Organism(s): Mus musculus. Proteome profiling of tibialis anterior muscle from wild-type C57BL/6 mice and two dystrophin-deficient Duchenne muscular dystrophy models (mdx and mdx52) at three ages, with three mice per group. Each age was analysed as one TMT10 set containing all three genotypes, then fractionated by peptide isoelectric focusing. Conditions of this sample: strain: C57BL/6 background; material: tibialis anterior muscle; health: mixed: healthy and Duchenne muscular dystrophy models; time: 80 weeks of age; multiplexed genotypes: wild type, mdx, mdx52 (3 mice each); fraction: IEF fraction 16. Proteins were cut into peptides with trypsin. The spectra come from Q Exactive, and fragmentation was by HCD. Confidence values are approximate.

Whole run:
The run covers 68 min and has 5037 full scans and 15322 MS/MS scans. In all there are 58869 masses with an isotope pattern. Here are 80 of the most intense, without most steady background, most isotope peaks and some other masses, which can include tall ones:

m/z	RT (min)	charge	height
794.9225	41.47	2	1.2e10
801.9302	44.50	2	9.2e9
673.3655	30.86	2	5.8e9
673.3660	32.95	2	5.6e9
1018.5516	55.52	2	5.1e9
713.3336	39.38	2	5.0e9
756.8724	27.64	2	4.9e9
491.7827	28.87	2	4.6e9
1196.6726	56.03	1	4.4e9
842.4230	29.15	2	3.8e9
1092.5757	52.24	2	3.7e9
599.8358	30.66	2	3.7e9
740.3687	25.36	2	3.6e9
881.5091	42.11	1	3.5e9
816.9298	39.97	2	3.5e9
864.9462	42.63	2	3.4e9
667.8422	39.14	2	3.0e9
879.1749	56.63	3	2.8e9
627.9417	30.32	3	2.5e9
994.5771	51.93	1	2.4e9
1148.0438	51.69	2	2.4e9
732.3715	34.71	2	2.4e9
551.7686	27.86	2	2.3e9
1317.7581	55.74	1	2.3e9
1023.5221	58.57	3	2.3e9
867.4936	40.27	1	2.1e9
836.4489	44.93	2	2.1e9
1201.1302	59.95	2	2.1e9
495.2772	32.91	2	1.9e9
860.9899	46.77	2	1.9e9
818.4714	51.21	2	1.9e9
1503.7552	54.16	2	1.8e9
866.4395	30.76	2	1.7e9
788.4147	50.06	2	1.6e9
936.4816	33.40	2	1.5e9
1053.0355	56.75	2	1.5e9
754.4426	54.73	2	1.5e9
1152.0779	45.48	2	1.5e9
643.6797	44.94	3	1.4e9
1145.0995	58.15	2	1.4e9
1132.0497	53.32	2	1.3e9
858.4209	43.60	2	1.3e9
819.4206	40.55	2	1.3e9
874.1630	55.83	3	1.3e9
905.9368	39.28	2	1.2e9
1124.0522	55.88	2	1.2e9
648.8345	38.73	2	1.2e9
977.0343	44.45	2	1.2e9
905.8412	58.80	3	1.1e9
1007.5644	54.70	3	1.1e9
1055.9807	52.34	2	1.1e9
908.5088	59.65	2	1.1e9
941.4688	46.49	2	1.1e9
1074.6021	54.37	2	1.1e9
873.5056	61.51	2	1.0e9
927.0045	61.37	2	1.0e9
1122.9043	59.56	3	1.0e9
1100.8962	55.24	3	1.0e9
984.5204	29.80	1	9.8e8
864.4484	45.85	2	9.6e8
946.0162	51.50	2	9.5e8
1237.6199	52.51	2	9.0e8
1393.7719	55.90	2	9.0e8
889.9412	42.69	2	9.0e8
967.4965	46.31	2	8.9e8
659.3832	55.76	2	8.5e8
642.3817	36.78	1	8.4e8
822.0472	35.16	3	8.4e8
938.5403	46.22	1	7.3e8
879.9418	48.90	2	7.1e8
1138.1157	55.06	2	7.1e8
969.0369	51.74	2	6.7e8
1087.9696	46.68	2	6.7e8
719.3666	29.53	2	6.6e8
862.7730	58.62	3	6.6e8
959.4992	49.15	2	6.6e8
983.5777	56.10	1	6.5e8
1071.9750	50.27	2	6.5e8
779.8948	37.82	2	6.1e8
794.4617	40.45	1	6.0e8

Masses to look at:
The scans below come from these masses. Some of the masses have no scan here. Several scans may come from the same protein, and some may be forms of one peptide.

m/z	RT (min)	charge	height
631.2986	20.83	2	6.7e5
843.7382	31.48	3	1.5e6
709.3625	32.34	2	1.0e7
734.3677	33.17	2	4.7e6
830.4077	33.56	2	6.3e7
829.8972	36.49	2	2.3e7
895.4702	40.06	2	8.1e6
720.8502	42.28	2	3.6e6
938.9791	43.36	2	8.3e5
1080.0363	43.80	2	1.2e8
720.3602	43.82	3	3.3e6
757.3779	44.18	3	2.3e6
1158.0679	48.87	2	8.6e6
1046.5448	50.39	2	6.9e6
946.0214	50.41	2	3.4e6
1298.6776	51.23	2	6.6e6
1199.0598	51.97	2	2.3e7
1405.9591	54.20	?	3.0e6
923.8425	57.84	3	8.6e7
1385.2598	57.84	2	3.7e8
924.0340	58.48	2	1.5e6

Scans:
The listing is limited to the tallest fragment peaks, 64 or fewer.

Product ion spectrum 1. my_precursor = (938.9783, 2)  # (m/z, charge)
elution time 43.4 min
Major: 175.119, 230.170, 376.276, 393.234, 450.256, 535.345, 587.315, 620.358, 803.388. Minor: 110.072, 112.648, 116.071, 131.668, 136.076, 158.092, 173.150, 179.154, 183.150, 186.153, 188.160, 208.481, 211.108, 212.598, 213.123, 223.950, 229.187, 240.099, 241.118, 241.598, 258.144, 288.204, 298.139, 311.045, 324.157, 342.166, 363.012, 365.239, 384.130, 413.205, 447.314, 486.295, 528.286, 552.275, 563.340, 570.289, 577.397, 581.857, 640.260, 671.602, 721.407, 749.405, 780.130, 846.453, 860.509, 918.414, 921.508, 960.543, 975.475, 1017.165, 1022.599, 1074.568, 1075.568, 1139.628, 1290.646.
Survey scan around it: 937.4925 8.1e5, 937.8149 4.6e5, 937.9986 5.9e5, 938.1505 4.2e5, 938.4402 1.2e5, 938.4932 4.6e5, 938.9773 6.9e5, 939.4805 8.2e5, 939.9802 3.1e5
Peak annotations: 175.119: y1 +R | 587.315: y5 | 803.388: y7 +SE | 918.414: y8 +D | 393.234: b1 +[TMT6plex]-Y | 450.256: b2 +G | 563.340: b3 +I | 620.358: b4 +G | 749.405: b5 +E | 846.453: b6 +P | 1074.568: b8 +LD | 1290.646: b10 +SE | 158.092: y1-NH3 | 570.289: y5-NH3 | 365.239: a1 | 535.345: a3 | 721.407: a5 | 213.123: internal-PE[Methyl]-CO | 241.118: internal-PE[Methyl] | 324.157: internal-PE[Methyl]T-H2O | 342.166: internal-PE[Methyl]T | 413.205: internal-PLDS | 136.076: Imm-Y | 230.170: tag ion
Leading candidate: [TMT6plex]-YGIGEPLDSEPE[Methyl]TAR
Conf.: 0.85

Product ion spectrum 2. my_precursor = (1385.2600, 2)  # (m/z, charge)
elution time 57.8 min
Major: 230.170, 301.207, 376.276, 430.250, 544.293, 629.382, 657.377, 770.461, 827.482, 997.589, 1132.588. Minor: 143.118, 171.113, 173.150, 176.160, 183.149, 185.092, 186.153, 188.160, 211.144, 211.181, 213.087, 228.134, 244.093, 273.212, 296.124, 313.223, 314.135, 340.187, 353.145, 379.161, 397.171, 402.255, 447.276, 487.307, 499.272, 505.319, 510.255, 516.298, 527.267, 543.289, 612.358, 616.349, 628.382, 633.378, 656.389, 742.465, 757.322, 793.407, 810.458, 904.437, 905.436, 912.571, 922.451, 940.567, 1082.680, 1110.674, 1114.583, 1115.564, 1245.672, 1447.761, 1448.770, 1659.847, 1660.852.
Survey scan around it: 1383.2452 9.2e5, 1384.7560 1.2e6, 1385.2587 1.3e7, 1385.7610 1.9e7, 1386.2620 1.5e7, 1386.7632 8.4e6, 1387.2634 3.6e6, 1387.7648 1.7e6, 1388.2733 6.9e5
Peak annotations: 376.276: y1 +K[TMT6plex] | 505.319: y2 +E | 633.378: y3 +Q | 793.407: y4 +C[Carbamidomethyl] | 922.451: y5 +E | 1132.588: y7 +PI | 1245.672: y8 +I | 1447.761: y10 +TT | 1659.847: y12 +PD | 301.207: b1 +[TMT6plex]-A | 430.250: b2 +E | 544.293: b3 +N | 657.377: b4 +I | 770.461: b5 +I | 827.482: b6 +G | 940.567: b7 +L | 997.589: b8 +G | 1110.674: b9 +L | 487.307: y2-H2O | 616.349: y3-NH3 | 904.437: y5-H2O | 1114.583: y7-H2O | 1115.564: y7-NH3 | 527.267: b3-NH3 | 810.458: b6-NH3 | 273.212: a1 | 402.255: a2 | 516.298: a3 | 629.382: a4 | 742.465: a5 | 912.571: a7 | 1082.680: a9 | 143.118: internal-IG-CO | 171.113: internal-IG | 183.149: internal-LP-CO | 185.092: internal-PD-CO | 211.144: internal-LP | 213.087: internal-PD | 228.134: internal-NI | 244.093: internal-EN | 296.124: internal-PDT-H2O | 314.135: internal-PDT | 340.187: internal-PIE | 757.322: internal-PIEC[Carbamidomethyl]QE | 230.170: tag ion | 905.436: y5-H2O iso1 | 1448.770: y10 iso1 | 1660.852: y12 iso1
Leading candidate: [TMT6plex]-AENIIGLGLPDTTIPIEC[Carbamidomethyl]QEK[TMT6plex]
Conf.: 0.99

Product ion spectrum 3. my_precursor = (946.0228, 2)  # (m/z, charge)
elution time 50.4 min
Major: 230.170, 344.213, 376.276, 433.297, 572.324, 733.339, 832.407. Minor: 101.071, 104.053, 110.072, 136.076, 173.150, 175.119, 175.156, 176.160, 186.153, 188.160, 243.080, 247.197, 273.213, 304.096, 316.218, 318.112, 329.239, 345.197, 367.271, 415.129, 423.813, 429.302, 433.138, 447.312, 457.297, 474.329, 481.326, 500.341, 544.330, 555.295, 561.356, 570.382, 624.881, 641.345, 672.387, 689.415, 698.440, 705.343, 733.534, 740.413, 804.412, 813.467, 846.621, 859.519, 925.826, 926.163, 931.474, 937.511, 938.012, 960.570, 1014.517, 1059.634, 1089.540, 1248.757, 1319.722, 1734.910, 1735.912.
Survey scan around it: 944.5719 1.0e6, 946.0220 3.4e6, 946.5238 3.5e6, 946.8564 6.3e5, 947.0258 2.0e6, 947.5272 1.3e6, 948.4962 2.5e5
Peak annotations: -
Leading candidate: not identified

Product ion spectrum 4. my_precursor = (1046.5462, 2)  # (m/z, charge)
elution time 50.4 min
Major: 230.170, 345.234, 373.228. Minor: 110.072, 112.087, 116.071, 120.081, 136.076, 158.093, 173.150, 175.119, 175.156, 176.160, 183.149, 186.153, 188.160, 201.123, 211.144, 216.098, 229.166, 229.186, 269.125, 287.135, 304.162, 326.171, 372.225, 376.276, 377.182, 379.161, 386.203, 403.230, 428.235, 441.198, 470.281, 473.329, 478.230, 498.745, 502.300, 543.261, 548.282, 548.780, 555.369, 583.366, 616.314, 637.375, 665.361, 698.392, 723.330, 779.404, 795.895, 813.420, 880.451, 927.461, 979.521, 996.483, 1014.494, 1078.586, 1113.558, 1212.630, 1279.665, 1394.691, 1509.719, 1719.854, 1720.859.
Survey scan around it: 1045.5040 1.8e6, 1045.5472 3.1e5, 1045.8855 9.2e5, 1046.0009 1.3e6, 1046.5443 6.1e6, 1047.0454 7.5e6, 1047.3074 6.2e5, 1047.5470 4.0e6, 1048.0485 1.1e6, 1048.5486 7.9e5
Peak annotations: 175.119: y1 +R | 304.162: y2 +E | 403.230: y3 +V | 502.300: y4 +V | 665.361: y5 +Y | 779.404: y6 +N | 880.451: y7 +T | 979.521: y8 +V | 1078.586: y9 +V | 1279.665: y12 +GGS | 1394.691: y13 +D | 1509.719: y14 +D | 1719.854: y16 +PL | 373.228: b1 +[TMT6plex]-E[Methyl] | 470.281: b2 +P | 583.366: b3 +L | 698.392: b4 +D | 813.420: b5 +D | 927.461: b7 +GG | 1014.494: b8 +S | 1113.558: b9 +V | 1212.630: b10 +V | 158.093: y1-NH3 | 287.135: y2-NH3 | 386.203: y3-NH3 | 996.483: b8-H2O | 345.234: a1 | 555.369: a3 | 183.149: internal-PL-CO | 201.123: internal-VT | 211.144: internal-PL | 216.098: internal-TN | 326.171: internal-PLD | 377.182: internal-NYV | 379.161: internal-TNY | 441.198: internal-PLDD | 478.230: internal-VTNY | 112.087: Imm-R-NH3 | 136.076: Imm-Y | 230.170: tag ion | 1720.859: y16 iso1
Leading candidate: [TMT6plex]-E[Methyl]PLDDGGSVVTNYVVER
Conf.: 0.90

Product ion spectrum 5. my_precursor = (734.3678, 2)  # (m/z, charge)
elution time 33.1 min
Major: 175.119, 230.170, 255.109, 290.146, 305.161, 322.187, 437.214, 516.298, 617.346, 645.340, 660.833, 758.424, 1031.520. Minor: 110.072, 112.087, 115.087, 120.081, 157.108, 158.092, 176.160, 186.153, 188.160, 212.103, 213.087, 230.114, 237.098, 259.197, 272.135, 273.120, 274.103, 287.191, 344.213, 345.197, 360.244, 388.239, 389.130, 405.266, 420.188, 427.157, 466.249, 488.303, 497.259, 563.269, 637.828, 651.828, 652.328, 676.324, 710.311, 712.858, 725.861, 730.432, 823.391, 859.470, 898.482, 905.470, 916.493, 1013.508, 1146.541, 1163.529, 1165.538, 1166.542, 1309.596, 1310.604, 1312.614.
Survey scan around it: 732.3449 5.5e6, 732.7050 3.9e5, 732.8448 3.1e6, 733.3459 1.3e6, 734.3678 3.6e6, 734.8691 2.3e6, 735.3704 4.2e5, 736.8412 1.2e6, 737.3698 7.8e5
Peak annotations: 322.187: y2 +RF | 437.214: y3 +D | 710.311: y6 +TGD | 823.391: y7 +I | 287.191: b1 +[TMT6plex]-G | 388.239: b2 +T | 516.298: b3 +Q | 645.340: b4 +E | 758.424: b5 +I | 859.470: b6 +T | 916.493: b7 +G | 1031.520: b8 +D | 1146.541: b9 +D | 651.828: b10 2+ +R | 305.161: y2-NH3 | 420.188: y3-NH3 | 1163.529: y10-H2O | 898.482: b7-H2O | 1013.508: b8-H2O | 259.197: a1 | 360.244: a2 | 488.303: a3 | 617.346: a4 | 730.432: a5 | 212.103: internal-TQ-H2O | 230.114: internal-TQ | 272.135: internal-DR | 274.103: internal-TGD | 389.130: internal-TGDD | 112.087: Imm-R-NH3 | 120.081: Imm-F | 230.170: tag ion | 652.328: b10 2+ iso1
Leading candidate: [TMT6plex]-GTQEITGDDRF
Conf.: 0.99

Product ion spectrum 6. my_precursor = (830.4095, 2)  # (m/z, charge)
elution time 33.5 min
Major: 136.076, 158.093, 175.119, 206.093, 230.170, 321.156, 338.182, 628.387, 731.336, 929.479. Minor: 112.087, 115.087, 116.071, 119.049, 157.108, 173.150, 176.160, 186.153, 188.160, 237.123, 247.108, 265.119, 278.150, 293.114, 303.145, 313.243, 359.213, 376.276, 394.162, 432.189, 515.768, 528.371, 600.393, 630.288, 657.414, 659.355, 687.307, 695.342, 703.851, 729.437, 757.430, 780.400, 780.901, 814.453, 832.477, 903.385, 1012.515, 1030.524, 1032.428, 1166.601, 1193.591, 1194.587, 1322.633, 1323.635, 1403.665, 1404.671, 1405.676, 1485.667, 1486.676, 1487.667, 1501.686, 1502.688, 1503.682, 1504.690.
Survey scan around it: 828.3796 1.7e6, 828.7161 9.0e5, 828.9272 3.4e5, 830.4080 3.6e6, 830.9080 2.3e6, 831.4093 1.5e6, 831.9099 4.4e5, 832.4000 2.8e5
Peak annotations: 175.119: y1 +R | 338.182: y2 +Y | 630.288: y4 +YE | 731.336: y5 +T | 903.385: y7 +GD | 1032.428: y8 +E | 628.387: b3 +[TMT6plex]-GLK[Succinyl] | 757.430: b4 +E | 814.453: b5 +G | 929.479: b6 +D | 1030.524: b7 +T | 515.768: b7 2+ | 1193.591: b8 +Y | 1322.633: b9 +E | 157.108: y1-H2O | 158.093: y1-NH3 | 321.156: y2-NH3 | 1012.515: b7-H2O | 600.393: a3 | 729.437: a4 | 237.123: internal-TY-CO | 247.108: internal-TY-H2O | 265.119: internal-TY | 293.114: internal-YE | 394.162: internal-TYE | 112.087: Imm-R-NH3 | 136.076: Imm-Y | 230.170: tag ion | 1323.635: b9 iso1
Leading candidate: [TMT6plex]-GLK[Succinyl]EGDTYEYR
Conf.: 0.90

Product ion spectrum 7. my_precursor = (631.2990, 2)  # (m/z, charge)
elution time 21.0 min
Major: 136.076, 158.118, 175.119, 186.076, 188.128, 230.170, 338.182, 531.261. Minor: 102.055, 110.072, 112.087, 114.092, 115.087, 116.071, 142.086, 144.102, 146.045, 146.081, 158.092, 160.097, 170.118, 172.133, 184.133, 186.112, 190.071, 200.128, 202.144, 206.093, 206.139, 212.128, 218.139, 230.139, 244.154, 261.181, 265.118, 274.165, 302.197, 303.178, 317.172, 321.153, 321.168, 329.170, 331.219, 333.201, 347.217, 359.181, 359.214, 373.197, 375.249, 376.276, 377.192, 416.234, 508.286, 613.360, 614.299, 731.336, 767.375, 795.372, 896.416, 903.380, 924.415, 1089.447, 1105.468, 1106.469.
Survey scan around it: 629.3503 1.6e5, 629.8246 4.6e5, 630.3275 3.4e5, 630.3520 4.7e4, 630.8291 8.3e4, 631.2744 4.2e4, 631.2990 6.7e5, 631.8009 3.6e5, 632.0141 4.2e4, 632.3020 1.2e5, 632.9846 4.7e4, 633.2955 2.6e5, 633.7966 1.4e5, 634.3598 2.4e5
Compared with scan 6, this peptide measures about 398.22 Da lighter. Shared peaks include that scan's y1, y2, y5 and y7. Shifted by that mass: scan 6's b4 to 359.214 (b1 here), b5 to 416.234 (b2 here), b6 to 531.261 (b3 here), b8 to 795.372 (b5 here), b9 to 924.415 (b6 here).
Peak annotations: 175.119: y1 +R | 338.182: y2 +Y | 731.336: y5 +TYE | 903.380: y7 +GD | 359.214: b1 +[TMT6plex]-E | 416.234: b2 +G | 531.261: b3 +D | 795.372: b5 +TY | 924.415: b6 +E | 158.092: y1-NH3 | 321.153: y2-NH3 | 614.299: b4-H2O | 331.219: a1 | 767.375: a5 | 896.416: a6 | 102.055: Imm-E | 112.087: Imm-R-NH3 | 136.076: Imm-Y | 230.170: tag ion
Leading candidate: [TMT6plex]-EGDTYEYR
Conf.: 0.98

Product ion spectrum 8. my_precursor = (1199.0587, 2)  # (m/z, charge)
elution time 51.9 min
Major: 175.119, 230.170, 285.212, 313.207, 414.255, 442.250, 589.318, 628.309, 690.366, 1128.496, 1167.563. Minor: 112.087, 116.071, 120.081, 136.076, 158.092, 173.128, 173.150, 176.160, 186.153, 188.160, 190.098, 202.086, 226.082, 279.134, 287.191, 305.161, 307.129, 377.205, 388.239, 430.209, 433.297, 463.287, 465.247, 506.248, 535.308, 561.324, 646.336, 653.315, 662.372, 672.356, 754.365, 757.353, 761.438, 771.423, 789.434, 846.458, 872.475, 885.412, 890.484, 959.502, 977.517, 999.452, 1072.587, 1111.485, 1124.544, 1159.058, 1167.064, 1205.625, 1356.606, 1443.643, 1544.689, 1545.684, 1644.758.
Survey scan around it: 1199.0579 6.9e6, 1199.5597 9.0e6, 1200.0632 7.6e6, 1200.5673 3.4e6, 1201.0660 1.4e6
Peak annotations: 175.119: y1 +R | 465.247: y3 +E[Methyl]F | 628.309: y4 +Y | 757.353: y5 +E | 885.412: y6 +Q | 999.452: y7 +N | 1128.496: y8 +E | 1356.606: y10 +LD | 1443.643: y11 +S | 1544.689: y12 +T | 377.205: b1 +[TMT6plex]-M[Oxidation] | 506.248: b2 +E | 653.315: b3 +F | 754.365: b4 +T | 158.092: y1-NH3 | 305.161: y2-NH3 | 442.250: b2-CH4SO | 589.318: b3-CH4SO | 690.366: b4-CH4SO | 789.434: b5-CH4SO | 890.484: b6-CH4SO | 977.517: b7-CH4SO | 1205.625: b9-CH4SO | 1167.064: p-CH4SO 2+ | 112.087: Imm-R-NH3 | 120.081: Imm-F | 136.076: Imm-Y | 230.170: tag ion | 1167.563: p-CH4SO 2+ iso1 | 1545.684: y12 iso1
Leading candidate: [TMT6plex]-M[Oxidation]EFTVTSLDENQEYE[Methyl]FR
Conf.: 0.90

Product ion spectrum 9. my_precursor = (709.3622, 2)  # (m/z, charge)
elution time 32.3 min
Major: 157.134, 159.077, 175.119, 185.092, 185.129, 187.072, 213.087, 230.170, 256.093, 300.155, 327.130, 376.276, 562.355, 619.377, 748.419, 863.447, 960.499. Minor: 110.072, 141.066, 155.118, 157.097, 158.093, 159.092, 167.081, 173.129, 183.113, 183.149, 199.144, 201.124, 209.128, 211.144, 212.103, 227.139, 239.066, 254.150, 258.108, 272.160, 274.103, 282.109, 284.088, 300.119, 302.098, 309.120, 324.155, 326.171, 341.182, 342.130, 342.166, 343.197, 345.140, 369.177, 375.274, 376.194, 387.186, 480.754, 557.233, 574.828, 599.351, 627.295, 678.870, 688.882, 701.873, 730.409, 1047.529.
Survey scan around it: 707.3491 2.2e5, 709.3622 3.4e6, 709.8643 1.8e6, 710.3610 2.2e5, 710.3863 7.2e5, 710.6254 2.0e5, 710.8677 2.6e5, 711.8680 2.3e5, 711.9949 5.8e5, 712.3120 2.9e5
Peak annotations: 376.276: y1 +K[TMT6plex] | 562.355: y2 +W | 619.377: y3 +G | 748.419: y4 +E | 863.447: y5 +D | 960.499: y6 +P | 480.754: y6 2+ | 1047.529: y7 +S | 185.129: b2 +IA | 300.155: b3 +D | 730.409: y4-H2O | 157.134: a2 | 272.160: a3 | 141.066: internal-AS-H2O | 157.097: internal-SP-CO | 159.077: internal-AS | 167.081: internal-SP-H2O | 185.092: internal-SP | 187.072: internal-AD | 213.087: internal-PD | 256.093: internal-DAS-H2O | 258.108: internal-ADA | 274.103: internal-DAS | 282.109: internal-SPD-H2O | 284.088: internal-DEG-H2O | 300.119: internal-SPD | 302.098: internal-DEG | 342.130: internal-PDE | 345.140: internal-ADAS | 159.092: Imm-W | 230.170: tag ion
Leading candidate: IADASPDEGWK[TMT6plex]
Conf.: 0.99

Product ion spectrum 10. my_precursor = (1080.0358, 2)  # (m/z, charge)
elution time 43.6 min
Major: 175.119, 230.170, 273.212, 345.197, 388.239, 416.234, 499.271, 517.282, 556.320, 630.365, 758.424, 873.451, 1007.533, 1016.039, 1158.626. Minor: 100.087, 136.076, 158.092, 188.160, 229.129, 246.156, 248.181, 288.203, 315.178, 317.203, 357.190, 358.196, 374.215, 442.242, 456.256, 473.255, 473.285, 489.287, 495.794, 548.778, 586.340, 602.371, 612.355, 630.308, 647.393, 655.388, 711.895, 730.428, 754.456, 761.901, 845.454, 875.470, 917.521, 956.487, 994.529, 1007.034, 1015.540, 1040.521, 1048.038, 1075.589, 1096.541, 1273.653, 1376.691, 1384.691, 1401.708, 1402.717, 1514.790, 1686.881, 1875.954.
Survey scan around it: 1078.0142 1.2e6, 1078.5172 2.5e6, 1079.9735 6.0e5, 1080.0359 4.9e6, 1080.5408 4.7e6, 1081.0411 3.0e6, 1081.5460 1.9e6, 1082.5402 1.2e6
Peak annotations: 175.119: y1 +R | 246.156: y2 +A | 374.215: y4 +GA | 473.285: y5 +V | 345.197: b1 +[TMT6plex]-D | 416.234: b2 +A | 517.282: b3 +T | 630.365: b4 +L | 758.424: b5 +Q | 873.451: b6 +D | 158.092: y1-NH3 | 229.129: y2-NH3 | 357.190: y4-NH3 | 456.256: y5-NH3 | 556.320: y6-CH4SO | 655.388: y7-CH4SO | 754.456: y8-CH4SO | 917.521: y9-CH4SO | 1075.589: y11-CH4SO | 499.271: b3-H2O | 612.355: b4-H2O | 956.487: b7-CH4SO | 1376.691: b11-CH4SO | 317.203: a1 | 388.239: a2 | 489.287: a3 | 602.371: a4 | 730.428: a5 | 845.454: a6 | 1048.038: p-CH4SO 2+ | 136.076: Imm-Y | 230.170: tag ion
Leading candidate: [TMT6plex]-DATLQDM[Oxidation]GTYVVM[Oxidation]VGAAR
Conf.: 0.99

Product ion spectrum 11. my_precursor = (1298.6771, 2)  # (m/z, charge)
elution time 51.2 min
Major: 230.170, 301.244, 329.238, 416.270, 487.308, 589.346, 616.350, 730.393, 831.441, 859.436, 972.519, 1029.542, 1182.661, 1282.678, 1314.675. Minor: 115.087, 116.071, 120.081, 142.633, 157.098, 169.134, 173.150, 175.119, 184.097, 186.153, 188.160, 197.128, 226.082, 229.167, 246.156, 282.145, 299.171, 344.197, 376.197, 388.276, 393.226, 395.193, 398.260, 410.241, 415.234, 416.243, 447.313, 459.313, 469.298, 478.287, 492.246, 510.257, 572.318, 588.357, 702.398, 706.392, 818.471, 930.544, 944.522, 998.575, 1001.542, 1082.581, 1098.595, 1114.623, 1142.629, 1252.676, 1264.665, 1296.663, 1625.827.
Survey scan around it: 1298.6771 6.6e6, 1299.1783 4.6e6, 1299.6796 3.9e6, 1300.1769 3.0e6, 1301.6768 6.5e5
Peak annotations: 175.119: y1 +R | 246.156: y2 +A | 393.226: y3 +F | 589.346: y5 +PV | 1001.542: y8 +PSK[Succinyl] | 1098.595: y9 +P | 1282.678: y11 +PS | 329.238: b1 +[TMT6plex]-V | 416.270: b2 +S | 487.308: b3 +A | 616.350: b4 +E | 730.393: b5 +N | 859.436: b6 +E | 972.519: b7 +I | 1029.542: b8 +G | 1142.629: b9 +I | 1314.675: b11 +GD | 376.197: y3-NH3 | 572.318: y5-NH3 | 1264.665: y11-H2O | 398.260: b2-H2O | 469.298: b3-H2O | 1296.663: b11-H2O | 301.244: a1 | 388.276: a2 | 459.313: a3 | 588.357: a4 | 702.398: a5 | 831.441: a6 | 944.522: a7 | 169.134: internal-PV-CO | 197.128: internal-PV | 282.145: internal-PSP | 344.197: internal-PVF | 415.234: internal-PVFA | 510.257: internal-PPSK[Succinyl] | 120.081: Imm-F | 230.170: tag ion
Leading candidate: [TMT6plex]-VSAENEIGIGDPSPPSK[Succinyl]PVFAR
Conf.: 0.85

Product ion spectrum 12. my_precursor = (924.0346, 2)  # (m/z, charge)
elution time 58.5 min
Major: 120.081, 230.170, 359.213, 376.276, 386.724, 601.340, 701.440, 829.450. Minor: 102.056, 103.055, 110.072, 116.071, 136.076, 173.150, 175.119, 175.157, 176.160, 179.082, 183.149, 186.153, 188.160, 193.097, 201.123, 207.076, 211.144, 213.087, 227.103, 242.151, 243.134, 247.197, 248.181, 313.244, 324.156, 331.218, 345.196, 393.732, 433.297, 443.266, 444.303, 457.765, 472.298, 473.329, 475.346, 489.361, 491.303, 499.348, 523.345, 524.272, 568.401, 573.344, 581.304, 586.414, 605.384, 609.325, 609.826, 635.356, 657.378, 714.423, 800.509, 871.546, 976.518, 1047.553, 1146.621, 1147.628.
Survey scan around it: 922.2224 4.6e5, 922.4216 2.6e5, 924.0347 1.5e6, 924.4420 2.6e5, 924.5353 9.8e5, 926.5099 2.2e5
Peak annotations: 491.303: y2 +K[TMT6plex]D | 701.440: y4 +PL | 800.509: y5 +V | 871.546: y6 +A | 359.213: b1 +[TMT6plex]-E | 472.298: b2 +I | 601.340: b3 +E | 714.423: b4 +L | 829.450: b5 +D | 976.518: b6 +F | 1047.553: b7 +A | 1146.621: b8 +V | 331.218: a1 | 444.303: a2 | 573.344: a3 | 183.149: internal-PL-CO | 211.144: internal-PL | 243.134: internal-IE | 568.401: internal-PLK[TMT6plex] | 102.056: Imm-E | 120.081: Imm-F | 230.170: tag ion | 1147.628: b8 iso1
Leading candidate: [TMT6plex]-EIELDFAVPLK[TMT6plex]D
Conf.: 0.99

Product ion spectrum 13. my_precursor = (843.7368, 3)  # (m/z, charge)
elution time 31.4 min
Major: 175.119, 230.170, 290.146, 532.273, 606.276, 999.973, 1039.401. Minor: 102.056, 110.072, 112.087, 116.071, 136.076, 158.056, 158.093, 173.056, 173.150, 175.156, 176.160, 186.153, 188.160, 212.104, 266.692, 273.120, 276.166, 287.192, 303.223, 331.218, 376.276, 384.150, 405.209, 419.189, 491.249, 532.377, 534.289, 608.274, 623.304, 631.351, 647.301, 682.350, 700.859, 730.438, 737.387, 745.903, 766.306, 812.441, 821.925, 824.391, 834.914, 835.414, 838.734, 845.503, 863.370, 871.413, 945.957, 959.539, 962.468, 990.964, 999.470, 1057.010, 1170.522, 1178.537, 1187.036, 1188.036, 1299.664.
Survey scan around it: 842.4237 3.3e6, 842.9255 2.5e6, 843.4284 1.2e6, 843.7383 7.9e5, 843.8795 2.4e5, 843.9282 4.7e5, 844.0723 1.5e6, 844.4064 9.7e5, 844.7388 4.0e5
Peak annotations: 175.119: y1 +R | 290.146: y2 +D | 419.189: y3 +E | 532.273: y4 +I | 647.301: y5 +D | 631.351: y9 2+ | 745.903: y11 2+ +QT | 962.468: y15 2+ | 331.218: b1 +[TMT6plex]-T | 491.249: b2 +C[Carbamidomethyl] | 606.276: b3 +D | 766.306: b4 +C[Carbamidomethyl] | 1039.401: b7 +GTD | 999.470: b14 2+ | 158.093: y1-NH3 | 273.120: y2-NH3 | 737.387: y11-NH3 2+ | 990.964: b14-NH3 2+ | 303.223: a1 | 102.056: Imm-E | 112.087: Imm-R-NH3 | 230.170: tag ion | 999.973: b14 2+ iso1
Leading candidate: [TMT6plex]-TC[Carbamidomethyl]DC[Carbamidomethyl]GTDQTSGK[TMT6plex]LDIEDR
Conf.: 0.99

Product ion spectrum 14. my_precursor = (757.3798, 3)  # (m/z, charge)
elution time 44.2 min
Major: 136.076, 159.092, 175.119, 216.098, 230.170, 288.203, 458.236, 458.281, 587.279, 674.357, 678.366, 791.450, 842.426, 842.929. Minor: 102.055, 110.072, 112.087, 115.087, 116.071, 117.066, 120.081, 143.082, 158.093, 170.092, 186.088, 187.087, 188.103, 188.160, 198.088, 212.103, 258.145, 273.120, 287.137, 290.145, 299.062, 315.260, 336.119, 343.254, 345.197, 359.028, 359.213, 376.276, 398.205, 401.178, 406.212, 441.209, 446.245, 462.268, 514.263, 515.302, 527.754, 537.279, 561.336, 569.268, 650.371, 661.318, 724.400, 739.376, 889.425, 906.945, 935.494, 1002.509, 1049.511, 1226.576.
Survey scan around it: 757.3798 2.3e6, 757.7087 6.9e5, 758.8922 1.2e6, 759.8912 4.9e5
Peak annotations: 175.119: y1 +R | 290.145: y2 +D | 458.236: y4 +PA | 587.279: y5 +Q[Deamidated] | 343.254: b1 +[TMT6plex]-I | 458.281: b2 +D | 515.302: b3 +G | 678.366: b4 +Y | 791.450: b5 +I | 842.426: b12 2+ | 906.945: b13 2+ +Q[Deamidated] | 158.093: y1-NH3 | 273.120: y2-NH3 | 441.209: y4-NH3 | 569.268: y5-H2O | 315.260: a1 | 650.371: a4 | 336.119: internal-DGY | 102.055: Imm-E | 112.087: Imm-R-NH3 | 136.076: Imm-Y | 230.170: tag ion | 842.929: b12 2+ iso1
Leading candidate: [TMT6plex]-IDGYIISYREEDQ[Deamidated]PADR
Conf.: 0.95

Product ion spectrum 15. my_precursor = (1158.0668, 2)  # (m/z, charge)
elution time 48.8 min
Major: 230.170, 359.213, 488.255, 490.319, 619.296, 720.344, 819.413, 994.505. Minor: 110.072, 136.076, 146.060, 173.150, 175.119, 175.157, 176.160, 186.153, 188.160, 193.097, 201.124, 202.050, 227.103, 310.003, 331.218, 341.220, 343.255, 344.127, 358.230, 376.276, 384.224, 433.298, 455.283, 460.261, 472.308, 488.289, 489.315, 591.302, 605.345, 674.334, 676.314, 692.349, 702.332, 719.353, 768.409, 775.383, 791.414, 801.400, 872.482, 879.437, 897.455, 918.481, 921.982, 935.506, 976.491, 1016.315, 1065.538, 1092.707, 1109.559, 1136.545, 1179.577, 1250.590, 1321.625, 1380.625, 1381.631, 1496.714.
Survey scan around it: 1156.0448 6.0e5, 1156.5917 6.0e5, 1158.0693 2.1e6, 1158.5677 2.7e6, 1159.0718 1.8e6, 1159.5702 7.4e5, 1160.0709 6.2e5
Peak annotations: 376.276: y1 +K[TMT6plex] | 433.298: y2 +G | 490.319: y3 +G | 605.345: y4 +D | 768.409: y5 +Y | 897.455: y6 +E | 994.505: y7 +P | 1065.538: y8 +A | 1179.577: y9 +N | 1496.714: y11 +VW[Dioxidation] | 359.213: b1 +[TMT6plex]-E | 488.255: b2 +E | 619.296: b3 +M | 720.344: b4 +T | 819.413: b5 +V | 918.481: b6 +V | 1136.545: b7 +W[Dioxidation] | 1250.590: b8 +N | 1321.625: b9 +A | 472.308: y3-H2O | 879.437: y6-H2O | 976.491: y7-H2O | 1380.625: y10-NH3 | 702.332: b4-H2O | 801.400: b5-H2O | 331.218: a1 | 460.261: a2 | 591.302: a3 | 692.349: a4 | 791.414: a5 | 201.124: internal-TV | 227.103: internal-PE | 136.076: Imm-Y | 230.170: tag ion
Leading candidate: [TMT6plex]-EEMTVVW[Dioxidation]NAPEYDGGK[TMT6plex]
Conf.: 0.90

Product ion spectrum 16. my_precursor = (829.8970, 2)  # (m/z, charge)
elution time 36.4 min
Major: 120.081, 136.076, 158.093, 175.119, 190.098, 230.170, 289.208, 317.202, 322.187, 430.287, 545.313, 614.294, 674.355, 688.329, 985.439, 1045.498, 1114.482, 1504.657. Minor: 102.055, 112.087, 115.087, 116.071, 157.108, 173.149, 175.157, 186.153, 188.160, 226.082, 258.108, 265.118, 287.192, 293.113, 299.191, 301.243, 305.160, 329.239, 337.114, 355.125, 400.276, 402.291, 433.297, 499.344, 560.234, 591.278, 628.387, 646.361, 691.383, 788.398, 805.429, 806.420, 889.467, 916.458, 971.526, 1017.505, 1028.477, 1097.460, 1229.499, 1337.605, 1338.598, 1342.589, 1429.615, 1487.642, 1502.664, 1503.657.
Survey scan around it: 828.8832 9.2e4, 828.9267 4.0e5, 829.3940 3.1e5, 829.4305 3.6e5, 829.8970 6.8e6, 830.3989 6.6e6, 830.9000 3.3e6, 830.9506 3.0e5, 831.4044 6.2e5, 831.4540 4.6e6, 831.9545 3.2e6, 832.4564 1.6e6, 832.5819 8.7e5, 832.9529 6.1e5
Peak annotations: 175.119: y1 +R | 322.187: y2 +F | 614.294: y4 +YE | 985.439: y7 +NQE | 1114.482: y8 +E | 1229.499: y9 +D | 1342.589: y10 +L | 317.202: b1 +[TMT6plex]-S | 430.287: b2 +L | 545.313: b3 +D | 674.355: b4 +E | 788.398: b5 +N | 916.458: b6 +Q | 1045.498: b7 +E | 1337.605: b9 +YE | 157.108: y1-H2O | 158.093: y1-NH3 | 305.160: y2-NH3 | 1097.460: y8-NH3 | 1028.477: b7-NH3 | 289.208: a1 | 402.291: a2 | 646.361: a4 | 1017.505: a7 | 258.108: internal-QE | 265.118: internal-EY-CO | 293.113: internal-EY | 102.055: Imm-E | 112.087: Imm-R-NH3 | 120.081: Imm-F | 136.076: Imm-Y | 230.170: tag ion | 1338.598: b9 iso1
Leading candidate: [TMT6plex]-SLDENQEYEFR
Conf.: 0.99

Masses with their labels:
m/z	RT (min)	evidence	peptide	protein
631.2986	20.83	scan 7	[TMT6plex]-EGDTYEYR	Ttn
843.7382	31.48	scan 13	[TMT6plex]-TC[Carbamidomethyl]DC[Carbamidomethyl]GTDQTSGK[TMT6plex]LDIEDR	Ttn
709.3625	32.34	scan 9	IADASPDEGWK[TMT6plex]	Ttn
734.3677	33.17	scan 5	[TMT6plex]-GTQEITGDDRF	Ttn
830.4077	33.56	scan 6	[TMT6plex]-GLK[Succinyl]EGDTYEYR	Ttn
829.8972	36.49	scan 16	[TMT6plex]-SLDENQEYEFR	Ttn
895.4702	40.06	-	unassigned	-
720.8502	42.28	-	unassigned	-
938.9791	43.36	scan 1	[TMT6plex]-YGIGEPLDSEPE[Methyl]TAR	Ttn
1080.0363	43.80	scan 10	[TMT6plex]-DATLQDM[Oxidation]GTYVVM[Oxidation]VGAAR	Ttn
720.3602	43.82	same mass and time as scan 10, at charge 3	[TMT6plex]-DATLQDM[Oxidation]GTYVVM[Oxidation]VGAAR	Ttn
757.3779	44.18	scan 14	[TMT6plex]-IDGYIISYREEDQ[Deamidated]PADR	Ttn
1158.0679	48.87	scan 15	[TMT6plex]-EEMTVVW[Dioxidation]NAPEYDGGK[TMT6plex]	Ttn
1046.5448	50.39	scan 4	[TMT6plex]-E[Methyl]PLDDGGSVVTNYVVER	Ttn
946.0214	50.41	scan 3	unassigned	-
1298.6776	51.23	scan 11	[TMT6plex]-VSAENEIGIGDPSPPSK[Succinyl]PVFAR	Ttn
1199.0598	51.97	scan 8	[TMT6plex]-M[Oxidation]EFTVTSLDENQEYE[Methyl]FR	Ttn
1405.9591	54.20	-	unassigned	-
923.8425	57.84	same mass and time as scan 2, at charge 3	[TMT6plex]-AENIIGLGLPDTTIPIEC[Carbamidomethyl]QEK[TMT6plex]	Ttn
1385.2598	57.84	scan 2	[TMT6plex]-AENIIGLGLPDTTIPIEC[Carbamidomethyl]QEK[TMT6plex]	Ttn
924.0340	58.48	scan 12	[TMT6plex]-EIELDFAVPLK[TMT6plex]D	Ttn

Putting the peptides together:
- Scans 1, 2, 4, 5, 6, 7, 8, 9, 10, 11, 12, 13, 14, 15 and 16: 15 peptides of Titin (Ttn, A2ASS6). These scans cover residues 13272-13283, 13664-13674, 13877-13894, 14401-14418, 18086-18100, 18569-18579, 18875-18896, 19121-19137, 19273-19293, 20199-20214, 20328-20338, 20349-20365 and 20619-20635 of its 35213 residues.